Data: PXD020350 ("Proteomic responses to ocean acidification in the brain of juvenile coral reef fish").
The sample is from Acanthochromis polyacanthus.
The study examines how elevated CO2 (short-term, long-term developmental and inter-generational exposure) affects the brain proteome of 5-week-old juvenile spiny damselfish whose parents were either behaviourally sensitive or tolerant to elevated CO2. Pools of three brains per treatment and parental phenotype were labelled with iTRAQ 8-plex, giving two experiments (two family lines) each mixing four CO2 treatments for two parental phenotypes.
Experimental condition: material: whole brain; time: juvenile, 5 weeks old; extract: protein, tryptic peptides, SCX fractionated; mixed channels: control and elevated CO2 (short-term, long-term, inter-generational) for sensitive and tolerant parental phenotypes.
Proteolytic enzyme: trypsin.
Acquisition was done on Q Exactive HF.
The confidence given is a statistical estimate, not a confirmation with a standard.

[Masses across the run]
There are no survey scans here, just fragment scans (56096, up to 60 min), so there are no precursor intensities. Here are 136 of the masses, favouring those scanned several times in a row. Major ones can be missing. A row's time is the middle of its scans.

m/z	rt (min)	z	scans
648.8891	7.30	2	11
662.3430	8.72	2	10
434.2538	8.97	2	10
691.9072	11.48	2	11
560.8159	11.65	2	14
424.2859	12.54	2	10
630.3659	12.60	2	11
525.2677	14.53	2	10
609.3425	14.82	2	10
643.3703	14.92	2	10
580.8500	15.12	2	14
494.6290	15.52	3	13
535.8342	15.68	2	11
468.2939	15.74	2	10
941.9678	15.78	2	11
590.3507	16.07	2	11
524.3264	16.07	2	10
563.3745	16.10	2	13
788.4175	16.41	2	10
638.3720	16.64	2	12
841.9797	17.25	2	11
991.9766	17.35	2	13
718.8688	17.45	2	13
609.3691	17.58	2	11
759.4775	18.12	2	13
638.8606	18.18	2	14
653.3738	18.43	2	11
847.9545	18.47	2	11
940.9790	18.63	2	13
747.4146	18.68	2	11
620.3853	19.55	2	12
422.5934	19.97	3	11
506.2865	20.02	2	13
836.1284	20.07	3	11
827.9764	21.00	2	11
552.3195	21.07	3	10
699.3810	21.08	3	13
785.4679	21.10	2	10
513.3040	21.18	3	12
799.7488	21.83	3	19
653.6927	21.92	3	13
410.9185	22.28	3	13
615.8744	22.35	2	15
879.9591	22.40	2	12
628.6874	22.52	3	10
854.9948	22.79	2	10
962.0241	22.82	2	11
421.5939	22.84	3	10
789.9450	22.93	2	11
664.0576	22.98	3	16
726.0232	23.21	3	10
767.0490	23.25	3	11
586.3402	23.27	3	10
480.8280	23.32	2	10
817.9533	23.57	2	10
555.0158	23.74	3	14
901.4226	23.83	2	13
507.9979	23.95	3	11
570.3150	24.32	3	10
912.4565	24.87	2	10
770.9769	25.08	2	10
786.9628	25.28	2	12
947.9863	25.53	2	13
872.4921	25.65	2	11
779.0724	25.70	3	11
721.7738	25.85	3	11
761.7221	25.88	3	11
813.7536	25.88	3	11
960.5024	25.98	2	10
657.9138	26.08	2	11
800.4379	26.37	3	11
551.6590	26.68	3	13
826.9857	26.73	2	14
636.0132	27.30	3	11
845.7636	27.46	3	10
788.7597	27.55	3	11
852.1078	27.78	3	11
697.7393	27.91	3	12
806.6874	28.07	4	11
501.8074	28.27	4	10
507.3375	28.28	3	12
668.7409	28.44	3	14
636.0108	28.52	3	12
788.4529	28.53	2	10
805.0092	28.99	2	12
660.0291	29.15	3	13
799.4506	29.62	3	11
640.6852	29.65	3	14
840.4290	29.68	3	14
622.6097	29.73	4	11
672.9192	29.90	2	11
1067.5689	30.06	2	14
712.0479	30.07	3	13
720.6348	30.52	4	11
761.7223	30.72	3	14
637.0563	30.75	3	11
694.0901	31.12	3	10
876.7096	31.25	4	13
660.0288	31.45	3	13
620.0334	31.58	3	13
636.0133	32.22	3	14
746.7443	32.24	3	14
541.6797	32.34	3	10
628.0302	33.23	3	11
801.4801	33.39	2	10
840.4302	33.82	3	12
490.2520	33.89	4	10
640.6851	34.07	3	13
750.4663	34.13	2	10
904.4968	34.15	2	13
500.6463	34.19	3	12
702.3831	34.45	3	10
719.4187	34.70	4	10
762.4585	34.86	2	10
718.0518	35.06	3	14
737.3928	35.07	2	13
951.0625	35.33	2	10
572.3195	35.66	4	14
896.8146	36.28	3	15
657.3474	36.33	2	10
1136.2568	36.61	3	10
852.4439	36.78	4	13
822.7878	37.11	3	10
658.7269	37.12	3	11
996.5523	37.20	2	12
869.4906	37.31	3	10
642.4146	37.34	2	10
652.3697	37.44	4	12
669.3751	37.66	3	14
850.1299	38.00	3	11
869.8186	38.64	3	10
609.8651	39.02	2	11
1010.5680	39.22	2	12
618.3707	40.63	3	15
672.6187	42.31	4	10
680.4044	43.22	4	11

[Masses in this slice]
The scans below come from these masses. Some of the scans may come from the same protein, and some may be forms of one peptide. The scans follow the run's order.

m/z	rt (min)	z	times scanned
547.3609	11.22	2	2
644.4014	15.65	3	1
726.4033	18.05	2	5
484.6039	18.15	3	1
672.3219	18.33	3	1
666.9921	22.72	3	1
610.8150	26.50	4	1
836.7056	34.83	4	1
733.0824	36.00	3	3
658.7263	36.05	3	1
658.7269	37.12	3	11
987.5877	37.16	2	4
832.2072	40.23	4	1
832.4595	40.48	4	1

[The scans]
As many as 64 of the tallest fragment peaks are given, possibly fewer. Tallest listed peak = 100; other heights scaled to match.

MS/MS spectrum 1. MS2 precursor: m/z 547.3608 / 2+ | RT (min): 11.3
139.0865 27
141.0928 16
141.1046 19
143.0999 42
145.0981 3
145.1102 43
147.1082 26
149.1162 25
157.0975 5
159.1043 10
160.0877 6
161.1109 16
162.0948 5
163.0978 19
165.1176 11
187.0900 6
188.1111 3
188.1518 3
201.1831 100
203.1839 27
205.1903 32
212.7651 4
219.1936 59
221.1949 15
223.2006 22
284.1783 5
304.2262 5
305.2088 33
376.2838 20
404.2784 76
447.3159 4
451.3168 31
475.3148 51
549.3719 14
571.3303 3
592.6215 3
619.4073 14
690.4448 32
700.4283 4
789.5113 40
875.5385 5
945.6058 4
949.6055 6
Match: no reliable match

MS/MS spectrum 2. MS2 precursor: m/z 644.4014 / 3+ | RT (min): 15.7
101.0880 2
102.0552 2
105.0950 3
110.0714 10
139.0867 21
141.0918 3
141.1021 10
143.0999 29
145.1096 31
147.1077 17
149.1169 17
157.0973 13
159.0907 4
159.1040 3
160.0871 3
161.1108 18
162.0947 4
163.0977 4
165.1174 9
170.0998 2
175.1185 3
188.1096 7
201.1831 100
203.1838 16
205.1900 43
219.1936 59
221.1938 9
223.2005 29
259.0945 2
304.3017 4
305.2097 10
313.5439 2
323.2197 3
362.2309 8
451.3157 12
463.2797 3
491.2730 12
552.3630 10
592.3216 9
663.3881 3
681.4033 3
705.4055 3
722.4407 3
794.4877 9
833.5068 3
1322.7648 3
Match: (+304.21)-GETIK(+304.21)LETK(+304.21)
P(correct): 0.90
Matched peaks: 102.0552 imm E; 305.2097 intact tag; 362.2309 b(1); 451.3157 y(1); 463.2797 a(2); 491.2730 b(2); 552.3630 y(2); 592.3216 b(3); 663.3881 y(3)-H2O; 681.4033 y(3); 705.4055 b(4); 794.4877 y(4)

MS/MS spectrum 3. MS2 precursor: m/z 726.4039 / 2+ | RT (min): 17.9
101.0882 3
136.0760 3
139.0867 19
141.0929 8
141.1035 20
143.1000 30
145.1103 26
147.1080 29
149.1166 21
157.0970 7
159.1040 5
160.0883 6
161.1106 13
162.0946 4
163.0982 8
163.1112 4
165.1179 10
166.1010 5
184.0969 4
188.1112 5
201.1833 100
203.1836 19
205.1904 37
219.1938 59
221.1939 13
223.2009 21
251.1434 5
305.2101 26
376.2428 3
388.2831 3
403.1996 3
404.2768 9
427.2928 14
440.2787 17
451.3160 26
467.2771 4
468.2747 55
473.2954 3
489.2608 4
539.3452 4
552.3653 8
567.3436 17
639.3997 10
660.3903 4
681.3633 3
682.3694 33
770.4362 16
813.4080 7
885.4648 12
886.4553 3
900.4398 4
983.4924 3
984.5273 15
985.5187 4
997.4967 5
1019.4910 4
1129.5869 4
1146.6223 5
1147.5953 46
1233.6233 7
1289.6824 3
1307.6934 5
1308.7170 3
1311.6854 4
Match: (+304.21)-YVDMSTK(+304.21)
P(correct): 0.99
Matched peaks: 136.0760 imm Y; 305.2101 intact tag; 440.2787 a(1); 451.3160 y(1); 468.2747 b(1); 539.3452 a(2); 552.3653 y(2); 567.3436 b(2); 639.3997 y(3); 682.3694 b(3); 770.4362 y(4); 813.4080 b(4); 885.4648 y(5); 900.4398 b(5); 984.5273 y(6)

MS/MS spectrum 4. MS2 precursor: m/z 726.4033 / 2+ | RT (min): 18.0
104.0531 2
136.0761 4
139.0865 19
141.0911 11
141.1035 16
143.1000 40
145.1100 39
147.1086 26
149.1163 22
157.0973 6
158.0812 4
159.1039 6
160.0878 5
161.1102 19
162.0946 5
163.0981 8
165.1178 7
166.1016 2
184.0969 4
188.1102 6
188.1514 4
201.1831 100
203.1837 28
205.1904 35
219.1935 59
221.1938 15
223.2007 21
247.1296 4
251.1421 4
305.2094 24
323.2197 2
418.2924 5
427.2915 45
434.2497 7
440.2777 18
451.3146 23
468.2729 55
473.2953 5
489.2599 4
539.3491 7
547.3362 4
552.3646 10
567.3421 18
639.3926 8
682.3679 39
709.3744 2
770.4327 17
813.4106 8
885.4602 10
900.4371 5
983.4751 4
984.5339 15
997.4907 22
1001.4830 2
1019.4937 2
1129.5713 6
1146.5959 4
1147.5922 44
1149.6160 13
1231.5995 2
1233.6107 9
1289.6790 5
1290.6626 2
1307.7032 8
The same precursor as scan 3 and at about the same time. The peaks in common include that scan's b(4), b(5), y(1), y(2), y(3), y(4), y(5) and y(6).
Match: (+304.21)-YVDMSTK(+304.21)
P(correct): 0.99
Matched peaks: 104.0531 imm M; 136.0761 imm Y; 305.2094 intact tag; 440.2777 a(1); 451.3146 y(1); 468.2729 b(1); 539.3491 a(2); 552.3646 y(2); 567.3421 b(2); 639.3926 y(3); 682.3679 b(3); 770.4327 y(4); 813.4106 b(4); 885.4602 y(5); 900.4371 b(5); 983.4751 b(6)-H2O; 984.5339 y(6); 1001.4830 b(6)

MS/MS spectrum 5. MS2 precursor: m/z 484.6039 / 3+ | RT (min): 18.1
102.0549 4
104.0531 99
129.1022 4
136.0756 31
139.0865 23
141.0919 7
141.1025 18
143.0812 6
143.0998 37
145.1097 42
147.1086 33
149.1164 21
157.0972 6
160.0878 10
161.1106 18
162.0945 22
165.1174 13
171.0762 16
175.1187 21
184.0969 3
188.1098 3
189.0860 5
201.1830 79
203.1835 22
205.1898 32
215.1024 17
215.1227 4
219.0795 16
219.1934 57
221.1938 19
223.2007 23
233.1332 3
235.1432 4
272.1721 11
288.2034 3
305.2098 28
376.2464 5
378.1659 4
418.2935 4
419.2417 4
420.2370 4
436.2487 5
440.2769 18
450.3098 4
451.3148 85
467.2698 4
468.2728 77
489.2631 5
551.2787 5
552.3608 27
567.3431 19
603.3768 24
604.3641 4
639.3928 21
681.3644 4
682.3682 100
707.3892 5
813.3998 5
The same neutral mass as scan 4, at another charge and at about the same time. The peaks in common include that scan's b(1), b(2), b(3), b(4), y(1), y(2) and y(3).
Match: (+304.21)-YVDMSTK(+304.21)
P(correct): 0.99
Matched peaks: 104.0531 imm M; 136.0756 imm Y; 171.0762 internal ST-H2O; 189.0860 internal ST; 215.1024 internal VD; 219.0795 internal MS; 305.2098 intact tag; 440.2769 a(1); 451.3148 y(1); 468.2728 b(1); 552.3608 y(2); 567.3431 b(2); 639.3928 y(3); 682.3682 b(3); 813.3998 b(4)

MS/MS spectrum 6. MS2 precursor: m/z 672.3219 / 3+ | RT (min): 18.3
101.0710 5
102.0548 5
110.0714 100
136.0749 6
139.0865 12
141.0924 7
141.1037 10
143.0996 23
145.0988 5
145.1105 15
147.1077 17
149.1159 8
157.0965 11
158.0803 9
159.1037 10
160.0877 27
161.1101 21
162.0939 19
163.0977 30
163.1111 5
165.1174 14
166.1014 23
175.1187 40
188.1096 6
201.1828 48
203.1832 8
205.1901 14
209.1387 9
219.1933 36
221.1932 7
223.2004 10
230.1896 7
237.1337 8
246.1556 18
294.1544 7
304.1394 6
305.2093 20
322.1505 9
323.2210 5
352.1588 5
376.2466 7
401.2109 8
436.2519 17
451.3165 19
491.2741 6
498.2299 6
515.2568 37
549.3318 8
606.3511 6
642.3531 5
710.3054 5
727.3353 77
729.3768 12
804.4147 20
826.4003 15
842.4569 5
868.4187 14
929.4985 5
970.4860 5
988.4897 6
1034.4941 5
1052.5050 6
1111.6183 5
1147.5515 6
Match: (+304.21)-MLGM(+15.99)DPSHVPDNPER
P(correct): 0.99
Matched peaks: 102.0548 imm E; 110.0714 imm H; 175.1187 y(1); 304.1394 internal PSH-H2O; 305.2093 intact tag; 322.1505 internal PSH; 401.2109 y(3); 436.2519 b(1); 498.2299 y(4)-NH3; 515.2568 y(4); 549.3318 b(2); 606.3511 b(3); 710.3054 y(6)-NH3; 727.3353 y(6); 826.4003 y(7); 868.4187 b(5); 1034.4941 b(7)-H2O; 1052.5050 b(7); 1147.5515 y(10)

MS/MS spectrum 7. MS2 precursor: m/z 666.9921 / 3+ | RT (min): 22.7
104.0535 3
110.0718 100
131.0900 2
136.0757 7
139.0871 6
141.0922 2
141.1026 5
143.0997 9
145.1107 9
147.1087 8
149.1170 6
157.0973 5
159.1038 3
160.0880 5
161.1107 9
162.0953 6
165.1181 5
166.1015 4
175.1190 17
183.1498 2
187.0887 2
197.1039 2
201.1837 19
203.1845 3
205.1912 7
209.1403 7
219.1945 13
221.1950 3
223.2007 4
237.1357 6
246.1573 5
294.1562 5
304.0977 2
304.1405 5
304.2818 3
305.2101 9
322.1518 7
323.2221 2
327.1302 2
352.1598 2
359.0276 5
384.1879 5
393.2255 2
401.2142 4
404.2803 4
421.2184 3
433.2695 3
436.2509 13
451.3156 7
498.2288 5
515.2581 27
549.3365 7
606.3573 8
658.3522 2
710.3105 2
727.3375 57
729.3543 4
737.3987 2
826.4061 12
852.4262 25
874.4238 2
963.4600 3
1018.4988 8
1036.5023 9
Relative to scan 6, the neutral mass is about 15.99 Da lighter. Recurring here: scan 6's b(1), b(2), b(3), y(1), y(3), y(4), y(6) and y(7). Moved by the same mass: scan 6's b(5) to 852.4262, b(7) to 1036.5023.
Match: (+304.21)-MLGMDPSHVPDNPER
P(correct): 0.99
Matched peaks: 104.0535 imm M; 110.0718 imm H; 175.1190 y(1); 209.1403 internal HV-CO; 237.1357 internal HV; 304.0977 internal GMD; 304.1405 internal PSH-H2O; 305.2101 intact tag; 322.1518 internal PSH; 327.1302 internal PDN; 384.1879 y(3)-NH3; 401.2142 y(3); 421.2184 internal PSHV; 436.2509 b(1); 498.2288 y(4)-NH3; 515.2581 y(4); 549.3365 b(2); 606.3573 b(3); 710.3105 y(6)-NH3; 727.3375 y(6); 737.3987 b(4); 826.4061 y(7); 852.4262 b(5); 963.4600 y(8); 1018.4988 b(7)-H2O; 1036.5023 b(7)

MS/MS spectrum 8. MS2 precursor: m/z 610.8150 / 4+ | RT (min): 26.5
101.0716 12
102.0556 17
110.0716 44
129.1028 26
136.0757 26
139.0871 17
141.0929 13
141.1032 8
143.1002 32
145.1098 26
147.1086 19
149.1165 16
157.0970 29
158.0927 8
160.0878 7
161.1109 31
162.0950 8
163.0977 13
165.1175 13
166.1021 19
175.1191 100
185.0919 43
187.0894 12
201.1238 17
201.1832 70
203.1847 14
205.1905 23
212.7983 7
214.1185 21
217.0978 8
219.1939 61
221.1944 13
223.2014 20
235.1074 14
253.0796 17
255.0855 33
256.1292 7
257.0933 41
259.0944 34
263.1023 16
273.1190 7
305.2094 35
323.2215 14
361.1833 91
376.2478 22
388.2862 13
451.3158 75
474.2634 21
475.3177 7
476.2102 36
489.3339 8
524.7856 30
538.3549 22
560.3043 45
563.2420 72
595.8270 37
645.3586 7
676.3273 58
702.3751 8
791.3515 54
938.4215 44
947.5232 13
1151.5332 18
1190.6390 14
Match: (+304.21)-RGTGGVDTAAVGGVFDISNADR with an M+1 precursor
P(correct): 0.75
Matched peaks: 158.0927 y(1)-NH3; 175.1191 y(1); 214.1185 internal GGV; 273.1190 y(2)-NH3; 305.2094 intact tag; 361.1833 y(3); 474.2634 b(7)²⁺; 524.7856 b(8)²⁺; 560.3043 b(9)²⁺; 595.8270 b(10)²⁺; 645.3586 b(11)²⁺; 702.3751 b(13)²⁺; 947.5232 b(7); 1190.6390 b(10)

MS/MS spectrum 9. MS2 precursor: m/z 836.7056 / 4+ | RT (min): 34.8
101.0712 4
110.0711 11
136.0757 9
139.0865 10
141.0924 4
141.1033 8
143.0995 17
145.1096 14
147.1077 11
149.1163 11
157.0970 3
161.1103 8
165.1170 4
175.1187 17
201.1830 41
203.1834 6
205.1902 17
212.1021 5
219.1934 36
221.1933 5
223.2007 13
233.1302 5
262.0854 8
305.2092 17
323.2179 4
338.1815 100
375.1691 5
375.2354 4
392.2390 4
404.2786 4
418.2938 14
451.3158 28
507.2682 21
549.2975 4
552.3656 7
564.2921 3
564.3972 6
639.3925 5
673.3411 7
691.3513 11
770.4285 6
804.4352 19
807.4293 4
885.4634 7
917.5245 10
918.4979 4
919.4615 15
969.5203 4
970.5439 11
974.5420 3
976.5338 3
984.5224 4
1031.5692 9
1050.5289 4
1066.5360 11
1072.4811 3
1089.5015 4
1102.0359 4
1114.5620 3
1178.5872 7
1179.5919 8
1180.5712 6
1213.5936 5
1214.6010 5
Match: (+304.21)-SDPSILGGM(+15.99)IVSIGDK(+304.21)YVDMSTK(+304.21) with an M+2 precursor
P(correct): 0.99
Matched peaks: 136.0757 imm Y; 262.0854 internal GGM(+15.99); 305.2092 intact tag; 375.1691 internal LGGM(+15.99); 392.2390 b(1); 451.3158 y(1); 507.2682 b(2); 552.3656 y(2); 639.3925 y(3); 673.3411 b(4)-H2O; 691.3513 b(4); 770.4285 y(4); 804.4352 b(5); 885.4634 y(5); 917.5245 b(6); 974.5420 b(7); 976.5338 y(12)²⁺; 984.5224 y(6); 1031.5692 b(8); 1178.5872 b(9); 1179.5919 b(9) isotope

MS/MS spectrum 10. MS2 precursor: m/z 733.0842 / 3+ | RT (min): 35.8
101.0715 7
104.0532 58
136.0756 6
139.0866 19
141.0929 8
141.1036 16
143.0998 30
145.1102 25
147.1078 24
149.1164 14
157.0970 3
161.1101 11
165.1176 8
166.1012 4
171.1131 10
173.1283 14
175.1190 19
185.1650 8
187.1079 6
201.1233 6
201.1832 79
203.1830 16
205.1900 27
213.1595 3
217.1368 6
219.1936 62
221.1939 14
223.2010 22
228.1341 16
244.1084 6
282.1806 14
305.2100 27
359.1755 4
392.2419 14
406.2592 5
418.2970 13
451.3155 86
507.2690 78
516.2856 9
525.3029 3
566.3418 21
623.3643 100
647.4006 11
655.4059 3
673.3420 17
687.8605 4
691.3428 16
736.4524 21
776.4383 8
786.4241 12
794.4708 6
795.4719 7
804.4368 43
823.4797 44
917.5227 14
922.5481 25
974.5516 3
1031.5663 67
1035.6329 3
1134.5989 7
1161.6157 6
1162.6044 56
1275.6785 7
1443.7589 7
Match: (+304.21)-SDPSILGGMIVSIGDK(+304.21)
P(correct): 0.99
Matched peaks: 104.0532 imm M; 171.1131 internal LG; 173.1283 internal SI-CO; 185.1650 internal IV-CO; 187.1079 internal VS; 201.1233 internal SI; 213.1595 internal IV; 228.1341 internal LGG; 305.2100 intact tag; 359.1755 internal LGGM; 392.2419 b(1); 451.3155 y(1); 507.2690 b(2); 525.3029 internal PSILGG; 566.3418 y(2); 623.3643 y(3); 673.3420 b(4)-H2O; 736.4524 y(4); 776.4383 a(5); 786.4241 b(5)-H2O; 804.4368 b(5); 823.4797 y(5); 917.5227 b(6); 922.5481 y(6); 974.5516 b(7); 1031.5663 b(8); 1035.6329 y(7); 1162.6044 b(9); 1275.6785 b(10); 1443.7589 b(12)-H2O

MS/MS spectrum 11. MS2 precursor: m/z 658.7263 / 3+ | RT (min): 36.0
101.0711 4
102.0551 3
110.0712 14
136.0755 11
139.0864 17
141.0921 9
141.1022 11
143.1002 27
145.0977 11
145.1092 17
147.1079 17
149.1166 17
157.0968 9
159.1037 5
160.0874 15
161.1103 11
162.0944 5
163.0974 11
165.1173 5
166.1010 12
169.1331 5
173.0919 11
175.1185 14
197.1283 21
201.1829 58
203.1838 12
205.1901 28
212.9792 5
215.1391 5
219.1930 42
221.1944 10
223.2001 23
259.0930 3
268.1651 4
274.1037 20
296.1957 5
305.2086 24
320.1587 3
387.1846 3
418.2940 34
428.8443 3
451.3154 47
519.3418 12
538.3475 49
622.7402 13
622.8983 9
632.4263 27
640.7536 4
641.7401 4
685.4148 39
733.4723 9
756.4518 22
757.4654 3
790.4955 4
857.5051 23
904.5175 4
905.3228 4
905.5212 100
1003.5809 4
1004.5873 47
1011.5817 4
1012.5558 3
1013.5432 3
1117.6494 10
Match: (+304.21)-LTLTGDVITAFSK(+304.21)
P(correct): 0.99
Matched peaks: 145.0977 internal TA-CO; 173.0919 internal TA; 197.1283 internal TL-H2O; 215.1391 internal TL; 274.1037 internal TGD; 305.2086 intact tag; 320.1587 internal TAF; 387.1846 internal LTGD; 418.2940 b(1); 451.3154 y(1); 519.3418 b(2); 538.3475 y(2); 632.4263 b(3); 685.4148 y(3); 733.4723 b(4); 756.4518 y(4); 790.4955 b(5); 857.5051 y(5); 905.5212 b(6); 1004.5873 b(7)

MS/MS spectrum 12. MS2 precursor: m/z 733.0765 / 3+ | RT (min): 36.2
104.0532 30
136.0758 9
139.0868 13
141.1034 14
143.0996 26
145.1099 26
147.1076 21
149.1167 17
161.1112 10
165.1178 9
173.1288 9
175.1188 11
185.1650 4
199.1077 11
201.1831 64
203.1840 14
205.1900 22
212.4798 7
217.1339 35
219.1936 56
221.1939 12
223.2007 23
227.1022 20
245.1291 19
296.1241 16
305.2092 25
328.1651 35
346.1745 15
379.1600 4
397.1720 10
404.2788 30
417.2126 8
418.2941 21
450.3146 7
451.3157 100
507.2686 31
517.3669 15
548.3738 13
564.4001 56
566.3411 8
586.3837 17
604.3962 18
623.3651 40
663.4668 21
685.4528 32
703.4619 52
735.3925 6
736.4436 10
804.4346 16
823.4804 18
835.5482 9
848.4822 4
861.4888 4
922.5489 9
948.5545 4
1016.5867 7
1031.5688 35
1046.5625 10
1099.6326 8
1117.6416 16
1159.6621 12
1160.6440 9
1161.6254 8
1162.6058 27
Same precursor as scan 10 and at about the same time. Recurring here: that scan's b(8), b(9), y(1), y(2), y(3), y(4), y(5) and y(6).
Match: (+304.21)-SDPSILGGMIVSIGDK(+304.21)
P(correct): 0.90
Matched peaks: 104.0532 imm M; 305.2092 intact tag; 451.3157 y(1); 507.2686 b(2); 566.3411 y(2); 623.3651 y(3); 736.4436 y(4); 804.4346 b(5); 823.4804 y(5); 922.5489 y(6); 1031.5688 b(8); 1162.6058 b(9)

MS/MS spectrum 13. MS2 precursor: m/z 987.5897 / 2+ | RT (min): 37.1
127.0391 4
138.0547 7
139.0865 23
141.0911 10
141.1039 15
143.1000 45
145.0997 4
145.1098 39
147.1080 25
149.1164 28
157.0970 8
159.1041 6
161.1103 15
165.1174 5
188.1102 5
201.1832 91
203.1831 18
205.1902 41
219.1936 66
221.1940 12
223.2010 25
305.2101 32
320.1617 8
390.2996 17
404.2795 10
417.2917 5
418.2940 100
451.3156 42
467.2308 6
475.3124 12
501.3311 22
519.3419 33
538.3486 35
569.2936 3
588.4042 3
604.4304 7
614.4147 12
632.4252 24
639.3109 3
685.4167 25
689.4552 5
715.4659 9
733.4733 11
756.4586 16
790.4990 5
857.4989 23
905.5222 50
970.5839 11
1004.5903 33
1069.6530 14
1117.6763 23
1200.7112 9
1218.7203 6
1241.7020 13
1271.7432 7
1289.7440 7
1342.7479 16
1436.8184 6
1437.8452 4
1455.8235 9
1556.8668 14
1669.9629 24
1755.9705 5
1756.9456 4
Same neutral mass as scan 11, at another charge. Recurring here: that scan's b(5), b(6), b(7), y(1), y(2), y(3), y(4) and y(5).
Match: (+304.21)-LTLTGDVITAFSK(+304.21)
P(correct): 0.99
Matched peaks: 305.2101 intact tag; 320.1617 internal TAF; 390.2996 a(1); 418.2940 b(1); 451.3156 y(1); 501.3311 b(2)-H2O; 519.3419 b(2); 538.3486 y(2); 604.4304 a(3); 614.4147 b(3)-H2O; 632.4252 b(3); 685.4167 y(3); 715.4659 b(4)-H2O; 733.4733 b(4); 756.4586 y(4); 790.4990 b(5); 857.4989 y(5); 905.5222 b(6); 970.5839 y(6); 1004.5903 b(7); 1069.6530 y(7); 1117.6763 b(8); 1200.7112 b(9)-H2O; 1218.7203 b(9); 1241.7020 y(9); 1271.7432 b(10)-H2O; 1289.7440 b(10); 1342.7479 y(10); 1436.8184 b(11); 1455.8235 y(11); 1556.8668 y(12)

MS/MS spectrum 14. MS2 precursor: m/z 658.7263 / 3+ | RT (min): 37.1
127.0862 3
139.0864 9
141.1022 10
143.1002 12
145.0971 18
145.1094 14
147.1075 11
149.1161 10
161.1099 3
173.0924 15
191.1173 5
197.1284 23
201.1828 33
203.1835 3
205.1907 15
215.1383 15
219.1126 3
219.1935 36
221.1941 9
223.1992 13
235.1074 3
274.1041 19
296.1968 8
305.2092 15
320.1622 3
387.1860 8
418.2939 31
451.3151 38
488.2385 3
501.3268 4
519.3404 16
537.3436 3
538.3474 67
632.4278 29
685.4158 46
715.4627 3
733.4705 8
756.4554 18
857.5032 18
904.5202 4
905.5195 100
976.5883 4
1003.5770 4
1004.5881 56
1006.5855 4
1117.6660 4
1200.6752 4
Same precursor as scan 11. The peaks in common include scan 11's b(4), b(6), b(7), y(1), y(2), y(3), y(4) and y(5).
Match: (+304.21)-LTLTGDVITAFSK(+304.21)
P(correct): 0.99
Matched peaks: 145.0971 internal TA-CO; 173.0924 internal TA; 191.1173 internal AF-CO; 197.1284 internal TL-H2O; 215.1383 internal TL; 219.1126 internal AF; 235.1074 internal FS; 274.1041 internal TGD; 305.2092 intact tag; 387.1860 internal LTGD; 418.2939 b(1); 451.3151 y(1); 501.3268 b(2)-H2O; 519.3404 b(2); 538.3474 y(2); 632.4278 b(3); 685.4158 y(3); 715.4627 b(4)-H2O; 733.4705 b(4); 756.4554 y(4); 857.5032 y(5); 905.5195 b(6); 976.5883 a(7); 1004.5881 b(7); 1117.6660 b(8)

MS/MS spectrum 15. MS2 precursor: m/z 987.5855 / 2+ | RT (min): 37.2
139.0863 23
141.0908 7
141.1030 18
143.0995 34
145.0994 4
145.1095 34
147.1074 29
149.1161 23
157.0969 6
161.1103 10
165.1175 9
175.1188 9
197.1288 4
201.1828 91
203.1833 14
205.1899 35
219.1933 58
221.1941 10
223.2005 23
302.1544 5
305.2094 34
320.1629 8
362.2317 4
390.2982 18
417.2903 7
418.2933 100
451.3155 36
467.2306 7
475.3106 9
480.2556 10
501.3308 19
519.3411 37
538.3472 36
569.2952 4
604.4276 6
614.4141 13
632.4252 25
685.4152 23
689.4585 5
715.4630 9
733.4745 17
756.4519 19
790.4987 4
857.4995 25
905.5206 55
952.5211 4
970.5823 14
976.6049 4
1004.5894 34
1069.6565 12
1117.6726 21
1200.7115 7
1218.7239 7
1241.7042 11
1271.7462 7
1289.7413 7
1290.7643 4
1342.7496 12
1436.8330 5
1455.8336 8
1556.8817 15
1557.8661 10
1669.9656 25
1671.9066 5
The same neutral mass as scan 11, in a different charge state. Shared peaks include scan 11's b(5), b(6), b(7), y(1), y(2), y(3), y(4) and y(5).
Match: (+304.21)-LTLTGDVITAFSK(+304.21)
P(correct): 0.99
Matched peaks: 305.2094 intact tag; 390.2982 a(1); 418.2933 b(1); 451.3155 y(1); 501.3308 b(2)-H2O; 519.3411 b(2); 538.3472 y(2); 604.4276 a(3); 614.4141 b(3)-H2O; 632.4252 b(3); 685.4152 y(3); 715.4630 b(4)-H2O; 733.4745 b(4); 756.4519 y(4); 790.4987 b(5); 857.4995 y(5); 905.5206 b(6); 970.5823 y(6); 1004.5894 b(7); 1069.6565 y(7); 1117.6726 b(8); 1200.7115 b(9)-H2O; 1218.7239 b(9); 1241.7042 y(9); 1271.7462 b(10)-H2O; 1289.7413 b(10); 1342.7496 y(10); 1436.8330 b(11); 1455.8336 y(11); 1556.8817 y(12)

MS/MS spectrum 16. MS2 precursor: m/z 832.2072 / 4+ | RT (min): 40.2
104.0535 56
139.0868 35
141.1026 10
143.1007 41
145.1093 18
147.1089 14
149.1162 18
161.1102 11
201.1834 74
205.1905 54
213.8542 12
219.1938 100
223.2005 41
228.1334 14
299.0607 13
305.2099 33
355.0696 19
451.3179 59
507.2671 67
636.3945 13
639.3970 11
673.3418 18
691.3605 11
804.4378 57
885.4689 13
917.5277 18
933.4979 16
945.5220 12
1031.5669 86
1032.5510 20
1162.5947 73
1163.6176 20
Compared with scan 10, the neutral mass is about 1128.57 Da heavier. Recurring here: that scan's b(2), b(5), b(6), b(8), b(9) and y(1).
Match: (+304.21)-SDPSILGGMIVSIGDK(+304.21)YVDMSTK(+304.21)
P(correct): 0.90
Matched peaks: 104.0535 imm M; 228.1334 internal LGG; 305.2099 intact tag; 451.3179 y(1); 507.2671 b(2); 639.3970 y(3); 673.3418 b(4)-H2O; 691.3605 b(4); 804.4378 b(5); 885.4689 y(5); 917.5277 b(6); 1031.5669 b(8); 1162.5947 b(9)

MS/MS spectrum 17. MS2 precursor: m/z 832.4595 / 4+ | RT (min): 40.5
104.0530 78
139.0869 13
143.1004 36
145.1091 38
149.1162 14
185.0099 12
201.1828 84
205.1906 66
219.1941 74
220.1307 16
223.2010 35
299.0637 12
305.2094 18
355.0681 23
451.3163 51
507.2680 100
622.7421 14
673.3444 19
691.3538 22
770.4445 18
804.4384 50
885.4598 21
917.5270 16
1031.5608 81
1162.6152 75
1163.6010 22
Match: (+304.21)-SDPSILGGMIVSIGDK(+304.21)YVDMSTK(+304.21) with an M+1 precursor
P(correct): 0.90
Matched peaks: 104.0530 imm M; 305.2094 intact tag; 451.3163 y(1); 507.2680 b(2); 673.3444 b(4)-H2O; 691.3538 b(4); 770.4445 y(4); 804.4384 b(5); 885.4598 y(5); 917.5270 b(6); 1031.5608 b(8); 1162.6152 b(9)

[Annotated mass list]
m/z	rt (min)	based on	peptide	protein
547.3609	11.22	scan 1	not assigned	-
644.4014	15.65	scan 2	(+304.21)-GETIK(+304.21)LETK(+304.21)	ATP synthase peripheral stalk subunit OSCP, mitochondrial (A0A3Q1GAY3)
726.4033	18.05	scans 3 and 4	(+304.21)-YVDMSTK(+304.21)	ATP synthase peripheral stalk subunit OSCP, mitochondrial (A0A3Q1GAY3)
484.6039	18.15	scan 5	(+304.21)-YVDMSTK(+304.21)	ATP synthase peripheral stalk subunit OSCP, mitochondrial (A0A3Q1GAY3)
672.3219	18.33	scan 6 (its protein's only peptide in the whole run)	(+304.21)-MLGM(+15.99)DPSHVPDNPER	SPRY domain containing 4 (A0A3Q1ECZ6) (rests on one peptide)
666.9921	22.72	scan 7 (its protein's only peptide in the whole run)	(+304.21)-MLGMDPSHVPDNPER	SPRY domain containing 4 (A0A3Q1ECZ6) (rests on one peptide)
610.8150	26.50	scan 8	(+304.21)-RGTGGVDTAAVGGVFDISNADR with an M+1 precursor (uncertain)	CKB, if the peptide is right
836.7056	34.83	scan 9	(+304.21)-SDPSILGGM(+15.99)IVSIGDK(+304.21)YVDMSTK(+304.21) with an M+2 precursor	ATP synthase peripheral stalk subunit OSCP, mitochondrial (A0A3Q1GAY3)
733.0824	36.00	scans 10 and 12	(+304.21)-SDPSILGGMIVSIGDK(+304.21)	ATP synthase peripheral stalk subunit OSCP, mitochondrial (A0A3Q1GAY3)
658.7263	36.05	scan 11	(+304.21)-LTLTGDVITAFSK(+304.21)	ATP synthase peripheral stalk subunit OSCP, mitochondrial (A0A3Q1GAY3)
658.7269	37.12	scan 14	(+304.21)-LTLTGDVITAFSK(+304.21)	ATP synthase peripheral stalk subunit OSCP, mitochondrial (A0A3Q1GAY3)
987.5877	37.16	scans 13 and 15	(+304.21)-LTLTGDVITAFSK(+304.21)	ATP synthase peripheral stalk subunit OSCP, mitochondrial (A0A3Q1GAY3)
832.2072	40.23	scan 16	(+304.21)-SDPSILGGMIVSIGDK(+304.21)YVDMSTK(+304.21)	ATP synthase peripheral stalk subunit OSCP, mitochondrial (A0A3Q1GAY3)
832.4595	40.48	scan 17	(+304.21)-SDPSILGGMIVSIGDK(+304.21)YVDMSTK(+304.21) with an M+1 precursor	ATP synthase peripheral stalk subunit OSCP, mitochondrial (A0A3Q1GAY3)

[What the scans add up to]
- Scans 2, 3, 4, 5, 9, 10, 11, 12, 13, 14, 15, 16 and 17: 5 peptides of ATP synthase peripheral stalk subunit OSCP, mitochondrial (A0A3Q1GAY3). These scans cover residues 115-127 and 165-196 of its 209 residues.